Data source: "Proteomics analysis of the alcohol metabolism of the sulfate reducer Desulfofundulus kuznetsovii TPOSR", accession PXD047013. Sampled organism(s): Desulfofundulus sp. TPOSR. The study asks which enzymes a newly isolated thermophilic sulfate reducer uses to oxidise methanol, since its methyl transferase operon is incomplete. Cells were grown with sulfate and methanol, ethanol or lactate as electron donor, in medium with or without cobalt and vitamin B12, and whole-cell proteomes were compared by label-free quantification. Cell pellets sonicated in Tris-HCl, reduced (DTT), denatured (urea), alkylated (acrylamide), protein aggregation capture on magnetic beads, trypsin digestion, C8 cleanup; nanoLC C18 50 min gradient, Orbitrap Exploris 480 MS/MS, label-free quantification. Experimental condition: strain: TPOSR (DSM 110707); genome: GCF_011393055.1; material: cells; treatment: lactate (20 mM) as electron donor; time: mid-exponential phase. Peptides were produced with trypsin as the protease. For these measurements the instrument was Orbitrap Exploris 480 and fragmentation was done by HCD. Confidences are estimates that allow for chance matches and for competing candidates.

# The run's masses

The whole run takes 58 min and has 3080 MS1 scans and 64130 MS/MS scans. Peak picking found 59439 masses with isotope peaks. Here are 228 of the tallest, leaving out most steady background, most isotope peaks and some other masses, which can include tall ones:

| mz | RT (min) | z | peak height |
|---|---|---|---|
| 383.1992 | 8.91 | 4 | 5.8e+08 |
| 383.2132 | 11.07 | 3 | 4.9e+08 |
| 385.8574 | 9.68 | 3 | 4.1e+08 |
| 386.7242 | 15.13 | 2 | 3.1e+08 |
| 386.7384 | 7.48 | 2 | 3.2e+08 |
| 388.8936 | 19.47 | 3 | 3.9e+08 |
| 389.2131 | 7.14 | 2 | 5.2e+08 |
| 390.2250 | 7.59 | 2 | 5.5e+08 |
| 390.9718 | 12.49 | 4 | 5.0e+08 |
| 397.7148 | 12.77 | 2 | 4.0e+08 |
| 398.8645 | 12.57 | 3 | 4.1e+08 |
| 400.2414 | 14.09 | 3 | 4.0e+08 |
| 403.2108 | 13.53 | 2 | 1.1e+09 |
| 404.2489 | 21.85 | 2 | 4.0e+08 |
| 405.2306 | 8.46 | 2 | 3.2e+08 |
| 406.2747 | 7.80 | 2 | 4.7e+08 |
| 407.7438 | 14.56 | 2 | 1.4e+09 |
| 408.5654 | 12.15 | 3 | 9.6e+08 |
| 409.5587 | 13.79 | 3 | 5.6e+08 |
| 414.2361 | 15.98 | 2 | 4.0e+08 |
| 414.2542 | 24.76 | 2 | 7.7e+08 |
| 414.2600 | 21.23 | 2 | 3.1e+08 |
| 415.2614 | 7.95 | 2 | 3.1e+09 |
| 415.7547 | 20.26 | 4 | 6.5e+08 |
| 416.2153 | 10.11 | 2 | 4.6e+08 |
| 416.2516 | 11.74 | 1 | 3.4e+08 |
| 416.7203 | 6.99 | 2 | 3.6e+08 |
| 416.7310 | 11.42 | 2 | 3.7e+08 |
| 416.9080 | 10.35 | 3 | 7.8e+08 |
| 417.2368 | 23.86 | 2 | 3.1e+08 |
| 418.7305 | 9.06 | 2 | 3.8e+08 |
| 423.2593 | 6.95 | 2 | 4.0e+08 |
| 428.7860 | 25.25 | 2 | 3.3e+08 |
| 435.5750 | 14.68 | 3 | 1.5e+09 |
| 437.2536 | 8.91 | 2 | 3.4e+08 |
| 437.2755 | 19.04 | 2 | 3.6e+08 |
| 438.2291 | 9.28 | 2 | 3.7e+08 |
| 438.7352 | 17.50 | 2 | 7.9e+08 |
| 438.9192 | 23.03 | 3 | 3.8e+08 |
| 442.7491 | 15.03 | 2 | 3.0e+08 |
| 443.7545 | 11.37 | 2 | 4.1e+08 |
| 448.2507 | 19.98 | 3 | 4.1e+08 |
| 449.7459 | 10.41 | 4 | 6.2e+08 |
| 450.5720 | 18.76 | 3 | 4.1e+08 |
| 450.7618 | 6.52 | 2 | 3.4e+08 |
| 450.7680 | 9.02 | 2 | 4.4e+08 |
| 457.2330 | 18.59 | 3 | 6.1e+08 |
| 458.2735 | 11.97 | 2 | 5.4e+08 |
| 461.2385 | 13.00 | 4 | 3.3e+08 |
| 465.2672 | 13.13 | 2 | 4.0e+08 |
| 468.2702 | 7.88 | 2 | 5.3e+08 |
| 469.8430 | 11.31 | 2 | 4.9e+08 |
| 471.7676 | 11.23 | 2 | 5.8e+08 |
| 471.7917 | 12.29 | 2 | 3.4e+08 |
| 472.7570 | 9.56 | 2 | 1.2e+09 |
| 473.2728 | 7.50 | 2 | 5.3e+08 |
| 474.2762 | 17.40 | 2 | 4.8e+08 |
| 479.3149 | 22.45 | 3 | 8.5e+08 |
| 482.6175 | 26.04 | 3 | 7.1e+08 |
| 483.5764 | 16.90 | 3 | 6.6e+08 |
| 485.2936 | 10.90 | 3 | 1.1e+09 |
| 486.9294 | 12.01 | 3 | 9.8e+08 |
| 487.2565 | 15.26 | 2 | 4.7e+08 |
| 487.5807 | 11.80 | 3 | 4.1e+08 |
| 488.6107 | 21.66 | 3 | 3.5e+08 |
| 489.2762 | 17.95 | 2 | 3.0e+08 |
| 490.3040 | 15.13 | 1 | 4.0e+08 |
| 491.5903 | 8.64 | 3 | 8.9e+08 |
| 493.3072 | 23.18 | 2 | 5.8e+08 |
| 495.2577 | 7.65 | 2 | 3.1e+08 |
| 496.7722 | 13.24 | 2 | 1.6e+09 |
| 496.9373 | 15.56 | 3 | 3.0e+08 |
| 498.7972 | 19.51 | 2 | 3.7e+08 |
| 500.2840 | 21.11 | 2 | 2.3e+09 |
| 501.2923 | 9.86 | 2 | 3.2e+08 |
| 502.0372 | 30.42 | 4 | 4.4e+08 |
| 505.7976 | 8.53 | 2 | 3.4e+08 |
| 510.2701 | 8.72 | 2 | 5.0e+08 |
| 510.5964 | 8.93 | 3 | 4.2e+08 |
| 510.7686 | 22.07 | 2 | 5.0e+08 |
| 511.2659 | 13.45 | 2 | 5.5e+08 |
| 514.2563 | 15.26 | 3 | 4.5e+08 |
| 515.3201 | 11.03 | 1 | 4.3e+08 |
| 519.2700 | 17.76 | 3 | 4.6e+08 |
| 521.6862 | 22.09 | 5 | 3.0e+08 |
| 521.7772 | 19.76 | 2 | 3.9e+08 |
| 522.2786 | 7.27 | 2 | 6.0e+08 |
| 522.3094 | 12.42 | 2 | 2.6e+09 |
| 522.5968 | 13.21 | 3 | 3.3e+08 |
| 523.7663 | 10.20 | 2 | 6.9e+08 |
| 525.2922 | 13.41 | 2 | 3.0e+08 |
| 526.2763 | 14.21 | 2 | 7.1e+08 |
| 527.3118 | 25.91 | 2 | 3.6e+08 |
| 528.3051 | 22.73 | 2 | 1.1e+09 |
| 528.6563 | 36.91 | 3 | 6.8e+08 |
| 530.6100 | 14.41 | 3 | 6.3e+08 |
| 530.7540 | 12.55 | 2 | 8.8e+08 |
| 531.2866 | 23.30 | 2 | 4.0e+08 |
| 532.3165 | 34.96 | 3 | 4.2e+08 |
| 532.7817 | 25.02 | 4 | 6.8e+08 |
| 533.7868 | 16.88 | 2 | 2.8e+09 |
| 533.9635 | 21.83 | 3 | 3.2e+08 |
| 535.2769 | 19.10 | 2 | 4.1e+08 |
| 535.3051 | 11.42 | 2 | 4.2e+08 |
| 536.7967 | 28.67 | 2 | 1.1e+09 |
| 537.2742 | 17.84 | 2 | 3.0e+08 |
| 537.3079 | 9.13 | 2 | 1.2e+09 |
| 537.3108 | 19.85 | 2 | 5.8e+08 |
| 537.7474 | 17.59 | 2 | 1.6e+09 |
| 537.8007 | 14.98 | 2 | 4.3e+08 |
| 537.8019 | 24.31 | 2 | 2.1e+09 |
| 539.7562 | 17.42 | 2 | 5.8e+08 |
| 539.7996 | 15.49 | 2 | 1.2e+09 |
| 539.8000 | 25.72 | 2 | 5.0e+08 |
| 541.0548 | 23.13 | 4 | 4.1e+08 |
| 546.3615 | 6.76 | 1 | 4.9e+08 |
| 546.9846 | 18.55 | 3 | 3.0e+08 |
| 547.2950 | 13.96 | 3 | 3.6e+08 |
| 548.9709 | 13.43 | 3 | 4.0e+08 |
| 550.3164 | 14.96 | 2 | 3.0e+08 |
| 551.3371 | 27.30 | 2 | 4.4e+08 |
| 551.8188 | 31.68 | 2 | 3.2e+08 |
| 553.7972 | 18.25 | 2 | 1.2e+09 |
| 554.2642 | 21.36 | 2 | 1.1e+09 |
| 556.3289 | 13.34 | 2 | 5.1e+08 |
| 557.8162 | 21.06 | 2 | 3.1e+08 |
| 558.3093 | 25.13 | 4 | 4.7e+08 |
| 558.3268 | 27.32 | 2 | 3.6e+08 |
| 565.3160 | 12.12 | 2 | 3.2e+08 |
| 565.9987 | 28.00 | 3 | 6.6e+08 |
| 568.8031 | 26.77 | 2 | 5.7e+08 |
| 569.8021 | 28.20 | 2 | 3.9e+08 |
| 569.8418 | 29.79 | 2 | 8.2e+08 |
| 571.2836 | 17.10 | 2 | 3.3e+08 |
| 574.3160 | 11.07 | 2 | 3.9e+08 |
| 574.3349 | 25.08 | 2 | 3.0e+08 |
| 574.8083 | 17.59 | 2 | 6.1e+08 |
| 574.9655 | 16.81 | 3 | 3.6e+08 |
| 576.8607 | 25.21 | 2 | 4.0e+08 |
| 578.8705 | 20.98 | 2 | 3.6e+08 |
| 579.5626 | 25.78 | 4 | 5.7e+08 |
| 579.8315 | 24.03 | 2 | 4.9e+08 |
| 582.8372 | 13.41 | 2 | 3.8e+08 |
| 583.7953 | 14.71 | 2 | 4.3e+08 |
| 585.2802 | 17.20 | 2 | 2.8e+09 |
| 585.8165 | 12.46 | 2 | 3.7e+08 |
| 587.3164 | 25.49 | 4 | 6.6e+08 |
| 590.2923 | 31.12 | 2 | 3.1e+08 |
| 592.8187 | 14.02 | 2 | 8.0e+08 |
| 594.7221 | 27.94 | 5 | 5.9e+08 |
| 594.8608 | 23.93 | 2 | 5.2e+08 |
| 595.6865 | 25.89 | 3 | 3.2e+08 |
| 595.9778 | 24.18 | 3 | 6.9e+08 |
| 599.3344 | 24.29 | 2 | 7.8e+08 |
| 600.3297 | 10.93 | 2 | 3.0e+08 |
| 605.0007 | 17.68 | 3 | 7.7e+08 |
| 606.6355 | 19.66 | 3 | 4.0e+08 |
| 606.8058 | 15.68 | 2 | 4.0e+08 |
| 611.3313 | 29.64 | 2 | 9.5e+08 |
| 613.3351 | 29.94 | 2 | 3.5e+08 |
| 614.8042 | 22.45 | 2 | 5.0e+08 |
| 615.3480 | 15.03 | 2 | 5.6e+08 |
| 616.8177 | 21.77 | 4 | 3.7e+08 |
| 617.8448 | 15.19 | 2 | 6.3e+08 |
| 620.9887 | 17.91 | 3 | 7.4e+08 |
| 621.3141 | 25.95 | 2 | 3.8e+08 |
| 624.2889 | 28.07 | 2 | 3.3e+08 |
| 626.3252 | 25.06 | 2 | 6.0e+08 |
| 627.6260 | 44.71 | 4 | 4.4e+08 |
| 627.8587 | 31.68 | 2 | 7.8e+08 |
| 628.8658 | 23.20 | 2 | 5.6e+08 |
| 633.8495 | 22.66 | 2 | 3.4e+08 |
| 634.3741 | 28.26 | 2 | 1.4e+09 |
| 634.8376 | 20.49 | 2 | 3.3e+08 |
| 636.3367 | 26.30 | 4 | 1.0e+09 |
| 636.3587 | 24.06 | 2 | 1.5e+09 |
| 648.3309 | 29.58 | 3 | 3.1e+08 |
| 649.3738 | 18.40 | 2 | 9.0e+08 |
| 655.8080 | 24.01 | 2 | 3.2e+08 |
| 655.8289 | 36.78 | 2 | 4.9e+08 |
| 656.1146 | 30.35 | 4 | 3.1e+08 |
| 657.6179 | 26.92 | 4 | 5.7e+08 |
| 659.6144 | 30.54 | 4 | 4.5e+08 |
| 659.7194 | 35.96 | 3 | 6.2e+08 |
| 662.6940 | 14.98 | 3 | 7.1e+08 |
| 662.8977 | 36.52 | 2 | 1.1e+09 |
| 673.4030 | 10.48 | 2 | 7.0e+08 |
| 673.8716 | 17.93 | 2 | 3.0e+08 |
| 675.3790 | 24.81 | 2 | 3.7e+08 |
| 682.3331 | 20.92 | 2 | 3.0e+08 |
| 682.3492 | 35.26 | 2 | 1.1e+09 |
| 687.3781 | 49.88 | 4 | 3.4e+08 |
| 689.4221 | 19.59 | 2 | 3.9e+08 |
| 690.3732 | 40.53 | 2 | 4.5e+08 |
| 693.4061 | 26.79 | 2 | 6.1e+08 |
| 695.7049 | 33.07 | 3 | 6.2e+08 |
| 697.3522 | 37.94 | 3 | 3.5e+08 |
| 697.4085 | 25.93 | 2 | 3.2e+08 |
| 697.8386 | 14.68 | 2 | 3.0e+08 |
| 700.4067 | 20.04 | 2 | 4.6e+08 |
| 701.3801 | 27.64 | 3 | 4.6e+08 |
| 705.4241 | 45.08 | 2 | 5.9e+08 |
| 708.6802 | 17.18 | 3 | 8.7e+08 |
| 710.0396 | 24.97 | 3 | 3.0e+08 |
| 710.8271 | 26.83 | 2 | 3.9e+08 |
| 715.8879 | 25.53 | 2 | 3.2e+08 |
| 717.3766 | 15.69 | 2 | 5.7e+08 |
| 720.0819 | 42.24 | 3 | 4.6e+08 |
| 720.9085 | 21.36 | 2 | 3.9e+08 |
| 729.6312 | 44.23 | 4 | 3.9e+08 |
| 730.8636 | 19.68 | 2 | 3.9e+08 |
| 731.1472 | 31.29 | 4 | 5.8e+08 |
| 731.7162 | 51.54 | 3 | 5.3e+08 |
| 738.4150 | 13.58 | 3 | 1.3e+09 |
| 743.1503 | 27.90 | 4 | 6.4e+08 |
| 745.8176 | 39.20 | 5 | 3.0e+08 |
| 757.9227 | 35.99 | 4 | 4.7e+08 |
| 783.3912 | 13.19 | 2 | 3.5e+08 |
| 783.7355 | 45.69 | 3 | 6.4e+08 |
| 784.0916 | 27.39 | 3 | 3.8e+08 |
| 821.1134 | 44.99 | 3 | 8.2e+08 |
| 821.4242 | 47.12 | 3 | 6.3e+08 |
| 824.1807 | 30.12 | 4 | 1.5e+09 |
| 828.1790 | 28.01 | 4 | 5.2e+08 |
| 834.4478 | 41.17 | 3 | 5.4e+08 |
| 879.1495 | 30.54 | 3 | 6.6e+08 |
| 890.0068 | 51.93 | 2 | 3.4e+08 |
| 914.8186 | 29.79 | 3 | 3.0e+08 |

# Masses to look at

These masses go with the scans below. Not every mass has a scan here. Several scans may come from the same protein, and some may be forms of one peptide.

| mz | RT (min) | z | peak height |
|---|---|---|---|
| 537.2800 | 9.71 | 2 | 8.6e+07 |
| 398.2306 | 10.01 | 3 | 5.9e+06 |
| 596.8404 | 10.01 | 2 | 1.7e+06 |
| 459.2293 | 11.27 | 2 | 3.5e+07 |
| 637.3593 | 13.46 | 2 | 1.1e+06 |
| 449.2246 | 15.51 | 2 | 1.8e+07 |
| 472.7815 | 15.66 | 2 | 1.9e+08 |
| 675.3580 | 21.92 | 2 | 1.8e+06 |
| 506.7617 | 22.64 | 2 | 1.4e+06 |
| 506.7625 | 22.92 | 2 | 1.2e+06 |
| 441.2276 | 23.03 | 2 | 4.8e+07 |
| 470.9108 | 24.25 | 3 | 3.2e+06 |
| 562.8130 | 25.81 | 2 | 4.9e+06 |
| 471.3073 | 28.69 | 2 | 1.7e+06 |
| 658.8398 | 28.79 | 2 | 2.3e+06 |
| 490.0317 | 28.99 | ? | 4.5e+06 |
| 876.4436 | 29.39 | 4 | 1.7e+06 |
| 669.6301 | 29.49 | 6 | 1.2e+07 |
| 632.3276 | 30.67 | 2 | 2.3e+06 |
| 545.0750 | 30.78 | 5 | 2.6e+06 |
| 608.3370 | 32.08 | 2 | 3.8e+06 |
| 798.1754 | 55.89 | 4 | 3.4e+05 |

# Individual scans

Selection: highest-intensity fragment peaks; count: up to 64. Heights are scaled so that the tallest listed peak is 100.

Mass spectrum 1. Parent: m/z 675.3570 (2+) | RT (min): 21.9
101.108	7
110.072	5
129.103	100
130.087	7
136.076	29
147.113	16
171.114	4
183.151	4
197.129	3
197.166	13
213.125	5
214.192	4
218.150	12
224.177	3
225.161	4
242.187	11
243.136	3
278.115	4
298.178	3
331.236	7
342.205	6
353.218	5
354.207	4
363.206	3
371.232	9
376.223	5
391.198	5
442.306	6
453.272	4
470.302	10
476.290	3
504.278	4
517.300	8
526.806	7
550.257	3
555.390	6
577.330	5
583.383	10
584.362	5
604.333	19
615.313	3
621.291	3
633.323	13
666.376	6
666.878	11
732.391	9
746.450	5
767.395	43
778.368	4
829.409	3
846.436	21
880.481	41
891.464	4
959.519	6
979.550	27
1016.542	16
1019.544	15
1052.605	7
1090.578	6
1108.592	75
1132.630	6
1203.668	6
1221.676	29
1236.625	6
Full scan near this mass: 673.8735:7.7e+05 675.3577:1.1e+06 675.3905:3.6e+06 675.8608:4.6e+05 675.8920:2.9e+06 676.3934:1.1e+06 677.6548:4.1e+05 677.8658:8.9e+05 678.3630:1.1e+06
Assigned peaks:
m/z 129.103: y1-H2O
m/z 136.076: imm. Y
m/z 846.436: b8
m/z 1016.542: y9
m/z 147.113: y1
m/z 633.323: y5
m/z 732.391: y6
m/z 101.108: imm. K
m/z 130.087: y1-NH3
m/z 959.519: y8
m/z 1236.625: y11
m/z 376.223: y3
m/z 391.198: b4
m/z 504.278: b5
m/z 171.114: b2
m/z 615.313: y5-H2O
m/z 363.206: a4
m/z 476.290: a5
m/z 829.409: b8-NH3
Best candidate: LGYGLNVEQTQK (confidence 0.99)
Probable co-eluting peptide: KIEVIYSGELAK, 2+, precursor 675.39. Ions: y2 218.150, b2 242.187, y3 331.236, b3 371.232, b4 470.302, y5 517.300, b5 583.383, y6 604.333, b6 746.450, y7 767.395, y8 880.481, y9 979.550, b9 1019.544, y10 1108.592, b10 1132.630, b11 1203.668, y11 1221.676

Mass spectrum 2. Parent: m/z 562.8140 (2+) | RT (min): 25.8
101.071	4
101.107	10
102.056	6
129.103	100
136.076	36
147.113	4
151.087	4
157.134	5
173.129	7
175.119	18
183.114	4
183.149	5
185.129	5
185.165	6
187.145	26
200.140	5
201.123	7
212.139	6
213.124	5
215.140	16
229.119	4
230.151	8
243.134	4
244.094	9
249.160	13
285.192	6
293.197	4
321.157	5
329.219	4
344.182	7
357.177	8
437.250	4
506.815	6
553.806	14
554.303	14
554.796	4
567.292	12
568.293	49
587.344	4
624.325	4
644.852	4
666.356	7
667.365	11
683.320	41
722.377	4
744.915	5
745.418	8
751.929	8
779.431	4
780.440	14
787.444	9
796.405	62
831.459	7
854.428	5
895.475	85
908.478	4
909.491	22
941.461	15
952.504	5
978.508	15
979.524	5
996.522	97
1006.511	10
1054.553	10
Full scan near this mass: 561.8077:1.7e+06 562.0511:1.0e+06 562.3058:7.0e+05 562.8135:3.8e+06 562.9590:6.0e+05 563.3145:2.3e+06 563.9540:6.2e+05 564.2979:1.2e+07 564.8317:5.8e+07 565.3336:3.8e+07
Assigned peaks:
m/z 996.522: y8
m/z 895.475: y7
m/z 796.405: y6
m/z 568.293: y4
m/z 683.320: y5
m/z 136.076: imm. Y
m/z 175.119: y1
m/z 978.508: y8-H2O
m/z 554.303: parent-NH3^2
m/z 553.806: parent-H2O^2
m/z 101.107: a1
m/z 787.444: b7
m/z 230.151: b2
m/z 201.123: internal TV
m/z 173.129: internal TV-CO
m/z 212.139: b2-H2O
m/z 321.157: y2-NH3
m/z 213.124: b2-NH3
m/z 183.114: internal TV-H2O
m/z 229.119: internal LD
m/z 437.250: y3
m/z 329.219: b3
Best candidate: KTVLDMVYR (confidence 0.99)

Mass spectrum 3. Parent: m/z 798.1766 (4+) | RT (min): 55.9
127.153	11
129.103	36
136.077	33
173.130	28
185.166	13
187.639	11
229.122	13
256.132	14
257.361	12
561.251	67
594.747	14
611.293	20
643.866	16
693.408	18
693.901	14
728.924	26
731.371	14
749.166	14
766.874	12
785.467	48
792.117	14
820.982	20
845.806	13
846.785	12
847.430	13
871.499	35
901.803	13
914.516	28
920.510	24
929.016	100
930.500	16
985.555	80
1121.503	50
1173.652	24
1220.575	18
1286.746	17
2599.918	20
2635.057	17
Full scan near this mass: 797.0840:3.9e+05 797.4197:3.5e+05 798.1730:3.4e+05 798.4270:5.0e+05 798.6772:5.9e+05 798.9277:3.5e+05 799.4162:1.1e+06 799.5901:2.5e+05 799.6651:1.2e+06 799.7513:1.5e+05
Assigned peaks:
m/z 929.016: y17^2
m/z 985.555: y18^2
m/z 561.251: b4
m/z 1121.503: b10
m/z 785.467: y7
m/z 871.499: y16^2
m/z 136.077: imm. Y
m/z 914.516: y8
m/z 728.924: y13^2
m/z 1173.652: y10
m/z 920.510: y17-NH3^2
m/z 820.982: y15^2
m/z 1220.575: b11
m/z 693.408: y12^2
m/z 1286.746: y11
m/z 643.866: y11^2
m/z 731.371: b6
m/z 229.122: internal LD
Best candidate: YIHM(ox)GLTSSDVLDTALAVLMKEAGQQILR (confidence 0.90)

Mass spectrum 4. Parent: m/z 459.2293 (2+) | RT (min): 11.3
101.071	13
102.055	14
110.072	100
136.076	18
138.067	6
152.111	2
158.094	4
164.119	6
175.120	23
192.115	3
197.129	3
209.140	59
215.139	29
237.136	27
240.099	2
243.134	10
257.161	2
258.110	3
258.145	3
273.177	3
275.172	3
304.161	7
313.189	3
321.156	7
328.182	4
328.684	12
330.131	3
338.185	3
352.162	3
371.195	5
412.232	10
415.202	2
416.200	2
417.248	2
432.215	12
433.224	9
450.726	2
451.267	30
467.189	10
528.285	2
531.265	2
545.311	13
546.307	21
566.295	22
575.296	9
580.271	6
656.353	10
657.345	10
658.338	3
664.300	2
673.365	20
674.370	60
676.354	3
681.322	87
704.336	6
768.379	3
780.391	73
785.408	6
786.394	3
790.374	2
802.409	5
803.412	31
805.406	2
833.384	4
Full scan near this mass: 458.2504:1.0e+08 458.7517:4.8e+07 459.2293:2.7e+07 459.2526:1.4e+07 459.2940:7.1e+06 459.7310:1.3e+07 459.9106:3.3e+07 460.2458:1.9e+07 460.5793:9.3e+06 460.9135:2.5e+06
Assigned peaks:
m/z 110.072: imm. H
m/z 681.322: y5
m/z 780.391: y6
m/z 209.140: a2
m/z 451.267: y3
m/z 237.136: b2
m/z 175.120: y1
m/z 566.295: y4
m/z 136.076: imm. Y
m/z 467.189: b4
m/z 321.156: y2-NH3
m/z 580.271: b5
m/z 158.094: y1-NH3
m/z 330.131: internal VDD
m/z 338.185: y2
m/z 352.162: b3
m/z 664.300: y5-NH3
Best candidate: HVDDIYR (confidence 0.99)

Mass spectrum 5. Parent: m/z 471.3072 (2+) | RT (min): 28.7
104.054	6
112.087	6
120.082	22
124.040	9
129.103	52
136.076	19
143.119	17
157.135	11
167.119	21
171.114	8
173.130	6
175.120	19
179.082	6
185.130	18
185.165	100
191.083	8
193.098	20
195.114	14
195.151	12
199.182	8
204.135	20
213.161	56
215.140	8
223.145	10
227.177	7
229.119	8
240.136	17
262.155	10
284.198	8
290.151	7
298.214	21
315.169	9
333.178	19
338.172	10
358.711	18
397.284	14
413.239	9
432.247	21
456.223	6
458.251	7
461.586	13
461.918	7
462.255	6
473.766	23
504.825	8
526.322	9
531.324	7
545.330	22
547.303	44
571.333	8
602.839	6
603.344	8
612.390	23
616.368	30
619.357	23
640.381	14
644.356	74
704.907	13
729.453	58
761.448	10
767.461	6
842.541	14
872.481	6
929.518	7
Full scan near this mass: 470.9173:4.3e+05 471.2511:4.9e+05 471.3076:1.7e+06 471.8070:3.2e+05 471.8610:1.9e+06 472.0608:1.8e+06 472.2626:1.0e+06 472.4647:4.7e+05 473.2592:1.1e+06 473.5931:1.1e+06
Assigned peaks:
m/z 185.165: a2
m/z 729.453: y7
m/z 213.161: b2
m/z 616.368: y6
m/z 545.330: y5
m/z 298.214: internal LLA
m/z 432.247: y4
m/z 204.135: y2
m/z 333.178: y3
m/z 842.541: y8
m/z 397.284: b4
m/z 195.151: b2-H2O
m/z 413.239: internal ALVE
m/z 315.169: y3-H2O
m/z 284.198: internal ALV
Best candidate: VLLALVEKG (confidence 0.99)

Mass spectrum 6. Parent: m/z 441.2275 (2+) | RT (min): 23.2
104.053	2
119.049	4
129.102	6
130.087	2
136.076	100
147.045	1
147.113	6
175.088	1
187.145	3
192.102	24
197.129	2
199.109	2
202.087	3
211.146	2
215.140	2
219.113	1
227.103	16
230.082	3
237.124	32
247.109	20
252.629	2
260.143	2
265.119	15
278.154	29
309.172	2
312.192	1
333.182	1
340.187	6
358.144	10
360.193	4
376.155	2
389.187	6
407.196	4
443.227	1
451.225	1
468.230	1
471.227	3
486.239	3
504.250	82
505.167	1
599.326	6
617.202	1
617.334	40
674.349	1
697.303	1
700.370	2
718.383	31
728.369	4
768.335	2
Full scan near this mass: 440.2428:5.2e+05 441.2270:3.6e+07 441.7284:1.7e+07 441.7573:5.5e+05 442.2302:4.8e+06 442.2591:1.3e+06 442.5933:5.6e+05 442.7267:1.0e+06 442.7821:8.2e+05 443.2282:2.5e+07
Assigned peaks:
m/z 136.076: imm. Y
m/z 504.250: y4
m/z 617.334: y5
m/z 237.124: a2
m/z 718.383: y6
m/z 278.154: y2
m/z 247.109: b2-H2O
m/z 227.103: internal PE
m/z 265.119: b2
m/z 358.144: internal PEM
m/z 599.326: y5-H2O
m/z 129.102: y1-H2O
m/z 147.113: y1
m/z 389.187: y3-H2O
m/z 340.187: internal LPE
m/z 360.193: b3-H2O
m/z 407.196: y3
m/z 486.239: y4-H2O
m/z 187.145: internal TL-CO
m/z 471.227: internal LPEM
m/z 211.146: internal LP
m/z 130.087: y1-NH3
m/z 199.109: internal PE-CO
m/z 252.629: y4^2
m/z 197.129: internal TL-H2O
m/z 309.172: y5^2
m/z 260.143: y2-H2O
m/z 104.053: imm. M
m/z 700.370: y6-H2O
m/z 215.140: internal TL
m/z 312.192: internal TLP
Best candidate: YTLPEMK (confidence 0.99)

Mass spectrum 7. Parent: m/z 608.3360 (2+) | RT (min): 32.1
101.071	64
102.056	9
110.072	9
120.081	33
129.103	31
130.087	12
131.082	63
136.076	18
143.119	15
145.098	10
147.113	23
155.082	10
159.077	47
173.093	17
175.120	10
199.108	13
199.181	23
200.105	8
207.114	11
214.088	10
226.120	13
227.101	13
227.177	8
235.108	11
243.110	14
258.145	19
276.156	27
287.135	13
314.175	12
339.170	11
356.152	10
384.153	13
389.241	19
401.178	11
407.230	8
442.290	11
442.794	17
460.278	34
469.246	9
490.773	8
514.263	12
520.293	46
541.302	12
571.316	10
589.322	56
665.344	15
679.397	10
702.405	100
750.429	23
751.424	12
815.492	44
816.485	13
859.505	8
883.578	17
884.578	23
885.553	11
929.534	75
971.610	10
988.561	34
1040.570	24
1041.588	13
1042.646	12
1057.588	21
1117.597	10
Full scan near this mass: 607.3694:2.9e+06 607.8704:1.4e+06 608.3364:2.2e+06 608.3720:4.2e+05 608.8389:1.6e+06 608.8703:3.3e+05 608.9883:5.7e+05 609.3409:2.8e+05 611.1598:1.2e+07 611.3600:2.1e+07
Assigned peaks:
m/z 702.405: y6
m/z 589.322: y5
m/z 815.492: y7
m/z 460.278: y4
m/z 129.103: y1-H2O
m/z 276.156: y2
m/z 147.113: y1
m/z 258.145: y2-H2O
m/z 389.241: y3
m/z 384.153: b3-NH3
m/z 314.175: b5^2
m/z 514.263: b4
m/z 130.087: y1-NH3
m/z 401.178: b3
m/z 571.316: y5-H2O
m/z 102.056: a1
Best candidate: EDRLIEALEK (confidence 0.99)

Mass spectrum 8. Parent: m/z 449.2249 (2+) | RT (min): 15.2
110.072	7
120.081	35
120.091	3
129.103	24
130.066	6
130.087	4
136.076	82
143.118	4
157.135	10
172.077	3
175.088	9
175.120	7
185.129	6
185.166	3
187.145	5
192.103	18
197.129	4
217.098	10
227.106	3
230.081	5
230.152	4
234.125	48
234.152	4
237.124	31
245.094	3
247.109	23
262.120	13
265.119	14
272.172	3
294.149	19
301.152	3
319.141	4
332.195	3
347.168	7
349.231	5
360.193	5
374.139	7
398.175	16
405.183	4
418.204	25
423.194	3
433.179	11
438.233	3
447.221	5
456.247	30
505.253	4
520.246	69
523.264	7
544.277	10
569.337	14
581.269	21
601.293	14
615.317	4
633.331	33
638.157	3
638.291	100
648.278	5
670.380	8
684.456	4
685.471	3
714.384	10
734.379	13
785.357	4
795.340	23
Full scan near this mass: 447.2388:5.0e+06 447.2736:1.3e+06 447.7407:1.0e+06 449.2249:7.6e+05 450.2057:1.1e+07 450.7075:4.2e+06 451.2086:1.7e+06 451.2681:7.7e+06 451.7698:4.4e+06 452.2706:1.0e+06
Relative to scan 6, the neutral mass is about 15.99 Da heavier. The peaks in common include that scan's b2. Shifted by that mass: scan 6's y2 to 294.149, y3 to 423.194, y4 to 520.246, y5 to 633.331, y6 to 734.379.
Assigned peaks:
m/z 136.076: imm. Y
m/z 520.246: y4
m/z 633.331: y5
m/z 237.124: a2
m/z 456.247: y4-CH4SO
m/z 129.103: y1-H2O
m/z 247.109: b2-H2O
m/z 294.149: y2
m/z 265.119: b2
m/z 734.379: y6
m/z 670.380: y6-CH4SO
m/z 374.139: internal PEM(ox)
m/z 360.193: b3-H2O
m/z 130.087: y1-NH3
m/z 230.152: y2-CH4SO
m/z 615.317: y5-H2O
m/z 405.183: y3-H2O
m/z 423.194: y3
Best candidate: YTLPEM(ox)K (confidence 0.99)

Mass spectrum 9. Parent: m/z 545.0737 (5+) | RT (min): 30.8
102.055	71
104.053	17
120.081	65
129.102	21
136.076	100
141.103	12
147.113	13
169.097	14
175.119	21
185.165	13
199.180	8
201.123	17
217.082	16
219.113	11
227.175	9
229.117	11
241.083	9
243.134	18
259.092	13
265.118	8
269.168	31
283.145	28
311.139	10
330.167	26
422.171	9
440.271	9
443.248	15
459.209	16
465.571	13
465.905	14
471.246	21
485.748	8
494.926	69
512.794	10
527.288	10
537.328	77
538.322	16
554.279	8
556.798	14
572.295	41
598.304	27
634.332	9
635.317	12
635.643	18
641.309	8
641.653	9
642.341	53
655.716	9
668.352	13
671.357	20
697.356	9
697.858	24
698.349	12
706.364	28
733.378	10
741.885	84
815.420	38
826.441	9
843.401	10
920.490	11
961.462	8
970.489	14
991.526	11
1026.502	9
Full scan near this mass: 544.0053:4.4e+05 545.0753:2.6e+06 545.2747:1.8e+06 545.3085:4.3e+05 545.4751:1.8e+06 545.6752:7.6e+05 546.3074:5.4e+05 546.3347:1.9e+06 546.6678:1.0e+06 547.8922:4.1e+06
Assigned peaks:
m/z 136.076: imm. Y
m/z 741.885: y14^2
m/z 537.328: y4
m/z 102.055: imm. E
m/z 494.926: y14^3
m/z 120.081: imm. F
m/z 642.341: y12^2
m/z 572.295: b5
m/z 815.420: y15^2
m/z 269.168: y4^2
m/z 283.145: internal YF-CO
m/z 706.364: y13^2
m/z 598.304: y16^3
m/z 330.167: b3
m/z 697.858: y13-NH3^2
m/z 175.119: y1
m/z 471.246: y13^3
m/z 671.357: b6
m/z 243.134: internal LE
m/z 104.053: imm. M
m/z 201.123: internal DI-CO
m/z 217.082: b2
m/z 443.248: b4
m/z 970.489: y9
m/z 259.092: internal EE
m/z 229.117: internal DI
m/z 219.113: internal FA
m/z 311.139: internal YF
m/z 733.378: y14-NH3^2
m/z 241.083: internal EE-H2O
m/z 697.356: y13-H2O^2
m/z 440.271: y3
m/z 826.441: y7
m/z 227.175: internal IL
m/z 961.462: y17^2
m/z 199.180: internal IL-CO
m/z 641.309: y17^3
m/z 554.279: b5-H2O
m/z 485.748: y9^2
Best candidate: TDILEVEEYFAQGQKGSSAMPHKR (confidence 0.99)

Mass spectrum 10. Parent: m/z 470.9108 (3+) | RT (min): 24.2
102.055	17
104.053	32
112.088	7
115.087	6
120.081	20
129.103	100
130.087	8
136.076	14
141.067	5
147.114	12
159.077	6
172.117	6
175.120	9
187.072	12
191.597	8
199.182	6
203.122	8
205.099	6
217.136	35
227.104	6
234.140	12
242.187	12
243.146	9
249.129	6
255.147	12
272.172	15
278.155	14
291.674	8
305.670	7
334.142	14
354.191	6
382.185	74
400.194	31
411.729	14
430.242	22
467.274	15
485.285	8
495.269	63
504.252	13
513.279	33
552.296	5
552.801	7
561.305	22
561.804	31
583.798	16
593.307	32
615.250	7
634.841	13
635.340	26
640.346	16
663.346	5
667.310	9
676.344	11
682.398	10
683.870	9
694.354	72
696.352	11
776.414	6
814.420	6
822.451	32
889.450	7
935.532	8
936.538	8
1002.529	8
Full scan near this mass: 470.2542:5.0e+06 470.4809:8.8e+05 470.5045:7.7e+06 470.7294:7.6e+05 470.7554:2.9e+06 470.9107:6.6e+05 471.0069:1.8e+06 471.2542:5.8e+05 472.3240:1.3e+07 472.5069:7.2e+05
Relative to scan 6, this peptide measures about 529.27 Da heavier. The peaks in common include that scan's y1, y2 and y4.
Assigned peaks:
m/z 129.103: y1-H2O
m/z 217.136: a2
m/z 104.053: imm. M
m/z 102.055: imm. E
m/z 583.798: y9^2
m/z 640.346: y10^2
m/z 136.076: imm. Y
m/z 278.155: y2
m/z 504.252: y4
m/z 147.114: y1
m/z 130.087: y1-NH3
m/z 112.088: imm. R-NH3
Best candidate: MIERYTLPEMK (confidence 0.99)

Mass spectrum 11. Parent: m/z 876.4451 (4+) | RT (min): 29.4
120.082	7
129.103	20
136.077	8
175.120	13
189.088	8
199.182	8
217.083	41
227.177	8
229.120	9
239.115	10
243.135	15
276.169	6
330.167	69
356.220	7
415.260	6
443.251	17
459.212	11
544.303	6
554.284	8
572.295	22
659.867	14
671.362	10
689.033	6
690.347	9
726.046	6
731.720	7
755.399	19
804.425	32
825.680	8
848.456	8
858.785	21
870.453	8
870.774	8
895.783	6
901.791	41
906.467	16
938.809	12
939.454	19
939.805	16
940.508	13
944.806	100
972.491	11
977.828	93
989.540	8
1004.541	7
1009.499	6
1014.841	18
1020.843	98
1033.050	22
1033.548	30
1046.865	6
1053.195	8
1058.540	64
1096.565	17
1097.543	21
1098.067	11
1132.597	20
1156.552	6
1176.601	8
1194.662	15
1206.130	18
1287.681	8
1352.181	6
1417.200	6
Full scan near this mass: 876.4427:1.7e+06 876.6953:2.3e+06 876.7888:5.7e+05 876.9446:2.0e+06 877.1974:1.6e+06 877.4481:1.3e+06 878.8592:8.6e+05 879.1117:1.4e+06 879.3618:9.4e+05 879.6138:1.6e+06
Compared with scan 9, the neutral mass is about 781.42 Da heavier. Shared peaks include that scan's b2, b3, b4, b5, b6 and y1. Shifted by that mass, divided by the ion's charge: that scan's y4^2 to 659.867 (y11^2 here), y12^2 to 1033.050 (y19^2 here), y13^3 to 731.720 (y20^3 here), y14^2 to 1132.597 (y21^2 here), y14^3 to 755.399 (y21^3 here).
Assigned peaks:
m/z 944.806: y25^3
m/z 1020.843: y27^3
m/z 977.828: y26^3
m/z 330.167: b3
m/z 1058.540: y28^3
m/z 901.791: b24^3
m/z 217.083: b2
m/z 804.425: y14^2
m/z 1033.548: y19^2 iso1
m/z 572.295: b5
m/z 1033.050: y19^2
m/z 858.785: y23^3
m/z 1132.597: y21^2
m/z 755.399: y21^3
m/z 939.454: b17-H2O^2
m/z 1206.130: y22^2
m/z 443.251: b4
m/z 939.805: b25^3
m/z 243.135: internal LE
m/z 659.867: y11^2
m/z 175.120: y1
m/z 940.508: y17^2
m/z 671.362: b6
m/z 229.120: internal DI
m/z 189.088: a2
m/z 199.182: internal IL-CO
m/z 136.077: imm. Y
m/z 1287.681: y23^2
m/z 554.284: b5-H2O
m/z 227.177: internal IL
m/z 120.082: imm. F
m/z 731.720: y20^3
m/z 1004.541: y18^2
m/z 356.220: internal ILE
m/z 415.260: a4
m/z 544.303: a5
m/z 1352.181: b24^2
m/z 689.033: y19^3
Best candidate: TDILEVEEYFAQGQKGSSAMPHKRNPITAER (confidence 0.99)

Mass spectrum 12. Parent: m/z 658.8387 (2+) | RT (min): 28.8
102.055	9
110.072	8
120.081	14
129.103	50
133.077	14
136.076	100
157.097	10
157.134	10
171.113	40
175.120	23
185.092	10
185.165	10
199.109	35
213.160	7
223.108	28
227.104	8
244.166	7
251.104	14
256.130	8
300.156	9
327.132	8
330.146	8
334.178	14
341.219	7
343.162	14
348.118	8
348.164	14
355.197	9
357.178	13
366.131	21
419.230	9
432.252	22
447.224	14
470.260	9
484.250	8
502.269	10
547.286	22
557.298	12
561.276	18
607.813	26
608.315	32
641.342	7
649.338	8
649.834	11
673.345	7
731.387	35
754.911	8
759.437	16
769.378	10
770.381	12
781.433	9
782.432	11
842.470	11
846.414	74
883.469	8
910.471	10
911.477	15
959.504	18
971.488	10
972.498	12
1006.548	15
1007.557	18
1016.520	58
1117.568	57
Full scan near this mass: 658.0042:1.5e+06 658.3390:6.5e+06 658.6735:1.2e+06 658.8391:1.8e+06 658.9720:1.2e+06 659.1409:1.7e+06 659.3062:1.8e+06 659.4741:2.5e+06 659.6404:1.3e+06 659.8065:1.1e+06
Assigned peaks:
m/z 846.414: y7
m/z 1016.520: y9
m/z 1117.568: y10
m/z 171.113: a2
m/z 731.387: y6
m/z 199.109: b2
m/z 608.315: y11^2 iso1
m/z 607.813: y11^2
m/z 175.120: y1
m/z 959.504: y8
m/z 561.276: y4
m/z 357.178: b4
m/z 649.834: parent-H2O^2 iso1
m/z 102.055: imm. E
m/z 470.260: b5
m/z 300.156: b3
m/z 256.130: internal PTG
m/z 649.338: parent-H2O^2
Best candidate: TPTGIDAVEWAR picked at isotope +1 (confidence 0.99)

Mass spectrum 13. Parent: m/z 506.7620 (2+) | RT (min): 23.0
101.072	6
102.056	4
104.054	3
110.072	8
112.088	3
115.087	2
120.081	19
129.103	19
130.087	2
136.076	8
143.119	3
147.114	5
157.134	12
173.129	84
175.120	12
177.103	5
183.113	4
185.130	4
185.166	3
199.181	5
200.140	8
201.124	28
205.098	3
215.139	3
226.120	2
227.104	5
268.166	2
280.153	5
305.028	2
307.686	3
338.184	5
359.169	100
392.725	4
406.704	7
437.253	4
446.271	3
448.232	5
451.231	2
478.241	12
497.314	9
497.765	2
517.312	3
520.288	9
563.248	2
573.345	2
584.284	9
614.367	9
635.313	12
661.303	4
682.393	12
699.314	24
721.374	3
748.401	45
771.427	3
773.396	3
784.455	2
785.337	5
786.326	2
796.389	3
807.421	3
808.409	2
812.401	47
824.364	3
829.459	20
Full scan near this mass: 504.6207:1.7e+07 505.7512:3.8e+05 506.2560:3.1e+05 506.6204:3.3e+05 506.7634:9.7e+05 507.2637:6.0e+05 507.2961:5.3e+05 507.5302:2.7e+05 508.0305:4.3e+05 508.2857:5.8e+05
Assigned peaks:
m/z 173.129: a2
m/z 812.401: y6
m/z 748.401: y6-CH4SO
m/z 201.124: b2
m/z 699.314: y5
m/z 175.120: y1
m/z 584.284: y4
m/z 520.288: y4-CH4SO
m/z 136.076: imm. Y
m/z 406.704: y6^2
m/z 338.184: y2
m/z 437.253: y3
m/z 183.113: b2-H2O
m/z 104.054: imm. M
m/z 112.088: imm. R-NH3
Best candidate: TVLDM(ox)VYR (confidence 0.99)

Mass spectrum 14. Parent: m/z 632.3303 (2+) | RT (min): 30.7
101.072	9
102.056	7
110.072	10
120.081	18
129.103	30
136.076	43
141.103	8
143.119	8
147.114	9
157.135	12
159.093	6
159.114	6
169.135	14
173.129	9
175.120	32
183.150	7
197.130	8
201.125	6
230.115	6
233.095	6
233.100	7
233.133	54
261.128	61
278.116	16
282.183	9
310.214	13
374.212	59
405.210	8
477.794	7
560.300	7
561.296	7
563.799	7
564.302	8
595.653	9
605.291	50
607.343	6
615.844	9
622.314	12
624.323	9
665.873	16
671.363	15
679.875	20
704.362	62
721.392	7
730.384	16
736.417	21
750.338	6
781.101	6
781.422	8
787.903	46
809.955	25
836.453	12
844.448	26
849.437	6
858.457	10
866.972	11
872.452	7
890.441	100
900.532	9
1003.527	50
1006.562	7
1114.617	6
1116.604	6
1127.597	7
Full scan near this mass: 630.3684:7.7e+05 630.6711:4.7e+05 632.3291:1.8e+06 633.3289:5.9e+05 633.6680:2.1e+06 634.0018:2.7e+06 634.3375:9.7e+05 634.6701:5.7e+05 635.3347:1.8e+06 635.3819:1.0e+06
Assigned peaks:
m/z 890.441: y7
m/z 704.362: y6
m/z 261.128: b2
m/z 374.212: b3
m/z 233.133: a2
m/z 1003.527: y8
m/z 605.291: y5
m/z 175.120: y1
m/z 310.214: b3-CH4SO
m/z 197.130: b2-CH4SO
m/z 405.210: y3
m/z 102.056: imm. E
m/z 1116.604: y9
m/z 159.093: imm. W
Best candidate: M(ox)LLWVAETER (confidence 0.90)

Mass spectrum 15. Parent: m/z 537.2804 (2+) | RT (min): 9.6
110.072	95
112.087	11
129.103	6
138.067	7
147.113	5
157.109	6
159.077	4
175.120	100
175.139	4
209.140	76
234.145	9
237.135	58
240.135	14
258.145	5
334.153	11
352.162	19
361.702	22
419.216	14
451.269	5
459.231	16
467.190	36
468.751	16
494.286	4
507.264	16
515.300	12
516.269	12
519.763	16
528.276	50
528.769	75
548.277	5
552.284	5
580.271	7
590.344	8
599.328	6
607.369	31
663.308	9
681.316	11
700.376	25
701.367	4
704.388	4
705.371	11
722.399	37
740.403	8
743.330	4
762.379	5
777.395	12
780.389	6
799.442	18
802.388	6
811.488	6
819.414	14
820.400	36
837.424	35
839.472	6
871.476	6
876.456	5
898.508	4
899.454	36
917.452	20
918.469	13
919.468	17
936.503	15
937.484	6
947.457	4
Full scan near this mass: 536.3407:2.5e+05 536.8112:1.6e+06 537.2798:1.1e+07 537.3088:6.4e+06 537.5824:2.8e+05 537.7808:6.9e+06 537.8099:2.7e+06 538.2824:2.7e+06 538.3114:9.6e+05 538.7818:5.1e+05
Compared with scan 4, this peptide measures about 156.10 Da heavier. Recurring here: scan 4's b2, b3, b4, b5 and y1. Moved by the same mass: scan 4's y2 to 494.286 (y3 here), y3 to 607.369 (y4 here), y4 to 722.399 (y5 here), y5 to 837.424 (y6 here), y6 to 936.503 (y7 here).
Assigned peaks:
m/z 175.120: y1
m/z 110.072: imm. H
m/z 209.140: a2
m/z 528.769: parent-NH3^2
m/z 237.135: b2
m/z 528.276: parent-H2O^2
m/z 722.399: y5
m/z 820.400: y6-NH3
m/z 467.190: b4
m/z 899.454: b7
m/z 837.424: y6
m/z 607.369: y4
m/z 361.702: y5^2
m/z 352.162: b3
m/z 919.468: y7-NH3
m/z 468.751: y7^2
m/z 936.503: y7
m/z 819.414: y6-H2O
m/z 419.216: y6^2
m/z 918.469: y7-H2O
m/z 112.087: imm. R-NH3
m/z 705.371: y5-NH3
m/z 334.153: b3-H2O
m/z 590.344: y4-NH3
m/z 580.271: b5
m/z 157.109: y1-H2O
m/z 743.330: b6
m/z 704.388: y5-H2O
m/z 494.286: y3
Best candidate: HVDDIYRR (confidence 0.99)

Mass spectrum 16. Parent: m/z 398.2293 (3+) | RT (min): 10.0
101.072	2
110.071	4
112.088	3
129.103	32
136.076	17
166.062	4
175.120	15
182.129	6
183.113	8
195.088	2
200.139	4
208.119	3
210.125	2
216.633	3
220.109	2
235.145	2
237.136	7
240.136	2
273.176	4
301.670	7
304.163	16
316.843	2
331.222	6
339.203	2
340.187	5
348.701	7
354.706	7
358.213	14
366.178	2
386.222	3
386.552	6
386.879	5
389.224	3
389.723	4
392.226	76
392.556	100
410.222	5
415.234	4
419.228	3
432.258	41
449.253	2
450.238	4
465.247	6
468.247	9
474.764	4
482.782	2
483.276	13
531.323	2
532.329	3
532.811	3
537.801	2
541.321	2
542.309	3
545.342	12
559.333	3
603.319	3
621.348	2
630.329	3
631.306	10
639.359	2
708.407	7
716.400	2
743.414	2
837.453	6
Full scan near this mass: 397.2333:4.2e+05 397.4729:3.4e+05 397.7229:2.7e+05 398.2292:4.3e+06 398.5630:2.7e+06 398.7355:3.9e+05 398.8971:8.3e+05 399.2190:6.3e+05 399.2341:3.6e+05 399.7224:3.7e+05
Assigned peaks:
m/z 392.556: parent-NH3^3
m/z 392.226: parent-H2O^3
m/z 432.258: y3
m/z 136.076: imm. Y
m/z 304.163: y2
m/z 175.120: y1
m/z 483.276: y7^2
m/z 545.342: y4
m/z 631.306: b5-NH3
m/z 468.247: b4-NH3
m/z 354.706: y5^2
m/z 708.407: y5
m/z 837.453: y6
m/z 410.222: y6-H2O^2
m/z 474.764: y7-NH3^2
m/z 200.139: a2
m/z 273.176: y4^2
m/z 415.234: y3-NH3
m/z 419.228: y6^2
m/z 216.633: y3^2
m/z 532.811: y8^2
m/z 630.329: b5-H2O
m/z 112.088: imm. R-NH3
m/z 208.119: y3-NH3^2
m/z 101.072: a1
m/z 339.203: b3-NH3
m/z 210.125: b2-H2O
m/z 743.414: b6-H2O
Best candidate: QVKEYLKER (confidence 0.99)

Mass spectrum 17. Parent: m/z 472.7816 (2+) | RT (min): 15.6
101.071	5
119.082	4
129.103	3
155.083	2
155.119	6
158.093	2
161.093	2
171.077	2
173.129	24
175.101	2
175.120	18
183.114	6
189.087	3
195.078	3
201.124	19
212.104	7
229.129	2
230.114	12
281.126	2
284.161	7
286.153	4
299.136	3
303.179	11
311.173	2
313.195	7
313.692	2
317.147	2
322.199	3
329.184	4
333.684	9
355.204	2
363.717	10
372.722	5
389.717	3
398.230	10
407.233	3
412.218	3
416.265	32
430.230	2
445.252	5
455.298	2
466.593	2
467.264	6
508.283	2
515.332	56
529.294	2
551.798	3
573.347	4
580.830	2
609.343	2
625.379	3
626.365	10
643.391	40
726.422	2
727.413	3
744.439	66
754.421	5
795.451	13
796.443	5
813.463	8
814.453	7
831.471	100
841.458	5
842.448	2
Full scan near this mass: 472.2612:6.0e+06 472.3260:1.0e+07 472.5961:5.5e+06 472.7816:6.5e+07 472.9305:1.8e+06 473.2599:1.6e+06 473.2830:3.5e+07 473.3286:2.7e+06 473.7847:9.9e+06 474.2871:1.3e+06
Assigned peaks:
m/z 831.471: y7
m/z 744.439: y6
m/z 515.332: y4
m/z 643.391: y5
m/z 416.265: y3
m/z 173.129: a2
m/z 201.124: b2
m/z 175.120: y1
m/z 230.114: internal TQ
m/z 303.179: y2
m/z 626.365: y5-NH3
m/z 363.717: y6-H2O^2
m/z 813.463: y7-H2O
m/z 212.104: internal TQ-H2O
m/z 284.161: b3-H2O
m/z 183.114: b2-H2O
m/z 101.071: imm. Q
m/z 372.722: y6^2
m/z 286.153: y2-NH3
m/z 329.184: internal TQV
m/z 322.199: y5^2
m/z 189.087: internal ST
m/z 412.218: b4-H2O
m/z 299.136: internal STQ-H2O
m/z 407.233: y7-H2O^2
m/z 727.413: y6-NH3
m/z 317.147: internal STQ
m/z 311.173: internal TQV-H2O
m/z 430.230: b4
m/z 171.077: internal ST-H2O
m/z 726.422: y6-H2O
m/z 158.093: y1-NH3
m/z 161.093: internal ST-CO
Best candidate: ISTQVLQR (confidence 0.99)

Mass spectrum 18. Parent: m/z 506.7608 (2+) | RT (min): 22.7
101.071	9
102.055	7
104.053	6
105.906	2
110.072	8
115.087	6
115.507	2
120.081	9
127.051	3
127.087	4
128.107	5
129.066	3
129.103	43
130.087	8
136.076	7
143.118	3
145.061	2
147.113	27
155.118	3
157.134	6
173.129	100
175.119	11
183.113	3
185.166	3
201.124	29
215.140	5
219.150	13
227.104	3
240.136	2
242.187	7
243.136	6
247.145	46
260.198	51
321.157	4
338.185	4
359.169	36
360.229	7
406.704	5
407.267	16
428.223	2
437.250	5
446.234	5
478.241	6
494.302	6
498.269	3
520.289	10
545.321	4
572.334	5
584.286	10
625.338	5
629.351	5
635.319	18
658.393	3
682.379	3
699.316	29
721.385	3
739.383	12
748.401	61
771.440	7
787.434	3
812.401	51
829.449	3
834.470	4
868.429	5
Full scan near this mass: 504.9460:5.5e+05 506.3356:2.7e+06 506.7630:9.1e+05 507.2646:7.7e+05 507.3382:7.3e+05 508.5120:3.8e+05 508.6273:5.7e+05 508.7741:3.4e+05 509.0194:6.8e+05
Same precursor as scan 13 and at about the same time. Shared peaks include that scan's b2, y1, y2, y3, y4, y5, y6 and y6^2.
Assigned peaks:
m/z 173.129: a2
m/z 748.401: y6-CH4SO
m/z 812.401: y6
m/z 699.316: y5
m/z 201.124: b2
m/z 635.319: y5-CH4SO
m/z 175.119: y1
m/z 520.289: y4-CH4SO
m/z 584.286: y4
m/z 136.076: imm. Y
m/z 104.053: imm. M
m/z 406.704: y6^2
m/z 437.250: y3
m/z 321.157: y2-NH3
m/z 338.185: y2
m/z 183.113: b2-H2O
Best candidate: TVLDM(ox)VYR (confidence 0.99)

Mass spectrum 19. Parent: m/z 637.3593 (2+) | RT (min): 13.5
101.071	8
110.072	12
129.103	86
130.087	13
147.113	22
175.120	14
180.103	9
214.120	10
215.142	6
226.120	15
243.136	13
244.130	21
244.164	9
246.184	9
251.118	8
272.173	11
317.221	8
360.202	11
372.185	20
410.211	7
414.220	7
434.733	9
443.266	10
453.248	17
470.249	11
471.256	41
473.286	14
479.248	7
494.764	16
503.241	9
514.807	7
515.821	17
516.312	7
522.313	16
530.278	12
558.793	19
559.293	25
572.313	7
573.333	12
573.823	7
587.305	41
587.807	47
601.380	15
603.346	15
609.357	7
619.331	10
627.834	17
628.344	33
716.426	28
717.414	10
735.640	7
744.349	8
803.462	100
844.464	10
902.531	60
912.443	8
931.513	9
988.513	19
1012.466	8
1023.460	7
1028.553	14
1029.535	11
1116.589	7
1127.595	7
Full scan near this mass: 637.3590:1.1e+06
Assigned peaks:
m/z 803.462: y8
m/z 129.103: y1-H2O
m/z 902.531: y9
m/z 471.256: b5
m/z 628.344: parent-H2O^2
m/z 716.426: y7
m/z 147.113: y1
m/z 244.130: internal DK
m/z 372.185: b4
m/z 515.821: y10^2
m/z 453.248: b5-H2O
m/z 603.346: y6
m/z 1028.553: b11
m/z 130.087: y1-NH3
m/z 573.333: y11^2
m/z 470.249: b10-H2O^2
m/z 246.184: y2
m/z 434.733: b9-H2O^2
m/z 317.221: y3
m/z 101.071: a2
m/z 1127.595: b12
m/z 479.248: b10^2
Best candidate: GADKVSINTAAVK (confidence 0.99)

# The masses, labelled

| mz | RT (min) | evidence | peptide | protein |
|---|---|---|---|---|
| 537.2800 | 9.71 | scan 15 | HVDDIYRR | a variant or close relative of Adenylosuccinate lyase (A0A1M6IVM6) |
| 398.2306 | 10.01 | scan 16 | QVKEYLKER | hisF |
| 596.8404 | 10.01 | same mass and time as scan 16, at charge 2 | QVKEYLKER | hisF |
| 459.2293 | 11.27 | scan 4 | HVDDIYR | a variant or close relative of Adenylosuccinate lyase (A0A1M6IVM6) |
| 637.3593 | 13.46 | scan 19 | GADKVSINTAAVK | hisF |
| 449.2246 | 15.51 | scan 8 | YTLPEM(ox)K | Adenylosuccinate lyase (A0A1M6IVM6) |
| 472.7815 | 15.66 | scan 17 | ISTQVLQR | Adenylosuccinate lyase (A0A1M6IVM6) |
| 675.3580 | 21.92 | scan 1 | LGYGLNVEQTQK | RNA polymerase, sigma 54 subunit, RpoN/SigL (A0A1M6C491) |
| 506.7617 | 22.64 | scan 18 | TVLDM(ox)VYR | hisF |
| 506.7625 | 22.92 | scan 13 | TVLDM(ox)VYR | hisF |
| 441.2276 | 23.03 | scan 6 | YTLPEMK | Adenylosuccinate lyase (A0A1M6IVM6) |
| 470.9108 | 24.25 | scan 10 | MIERYTLPEMK | Adenylosuccinate lyase (A0A1M6IVM6) |
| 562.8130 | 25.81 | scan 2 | KTVLDMVYR | hisF |
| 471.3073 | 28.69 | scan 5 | VLLALVEKG | Adenylosuccinate lyase (A0A1M6IVM6) |
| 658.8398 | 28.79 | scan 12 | TPTGIDAVEWAR picked at isotope +1 | hisF |
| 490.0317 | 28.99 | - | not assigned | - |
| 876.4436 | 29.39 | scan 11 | TDILEVEEYFAQGQKGSSAMPHKRNPITAER | Adenylosuccinate lyase (A0A1M6IVM6) |
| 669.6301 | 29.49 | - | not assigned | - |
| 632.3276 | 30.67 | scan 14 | M(ox)LLWVAETER | Adenylosuccinate lyase (A0A1M6IVM6) |
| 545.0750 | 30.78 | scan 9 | TDILEVEEYFAQGQKGSSAMPHKR | Adenylosuccinate lyase (A0A1M6IVM6) |
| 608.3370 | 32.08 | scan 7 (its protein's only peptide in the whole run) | EDRLIEALEK | Type II toxin-antitoxin system prevent-host-death family antitoxin (A0A6N7IV27) (rests on one peptide) |
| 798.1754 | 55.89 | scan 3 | YIHM(ox)GLTSSDVLDTALAVLMKEAGQQILR | Adenylosuccinate lyase (A0A1M6IVM6) |

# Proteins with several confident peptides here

- Scans 2, 12, 13, 16, 18 and 19: 5 peptides of Imidazole glycerol phosphate synthase subunit HisF (hisF, A0A1M6IUI9, Desulfofundulus thermosubterraneus). These scans cover residues 60-68, 96-108, 148-159 and 238-246 of its 254 residues.
- Scans 3, 4, 5, 6, 8, 9, 10, 11, 14, 15 and 17: 10 peptides of Adenylosuccinate lyase (SAMN02745219_02436, A0A1M6IVM6, Desulfofundulus thermosubterraneus) or of its close relatives.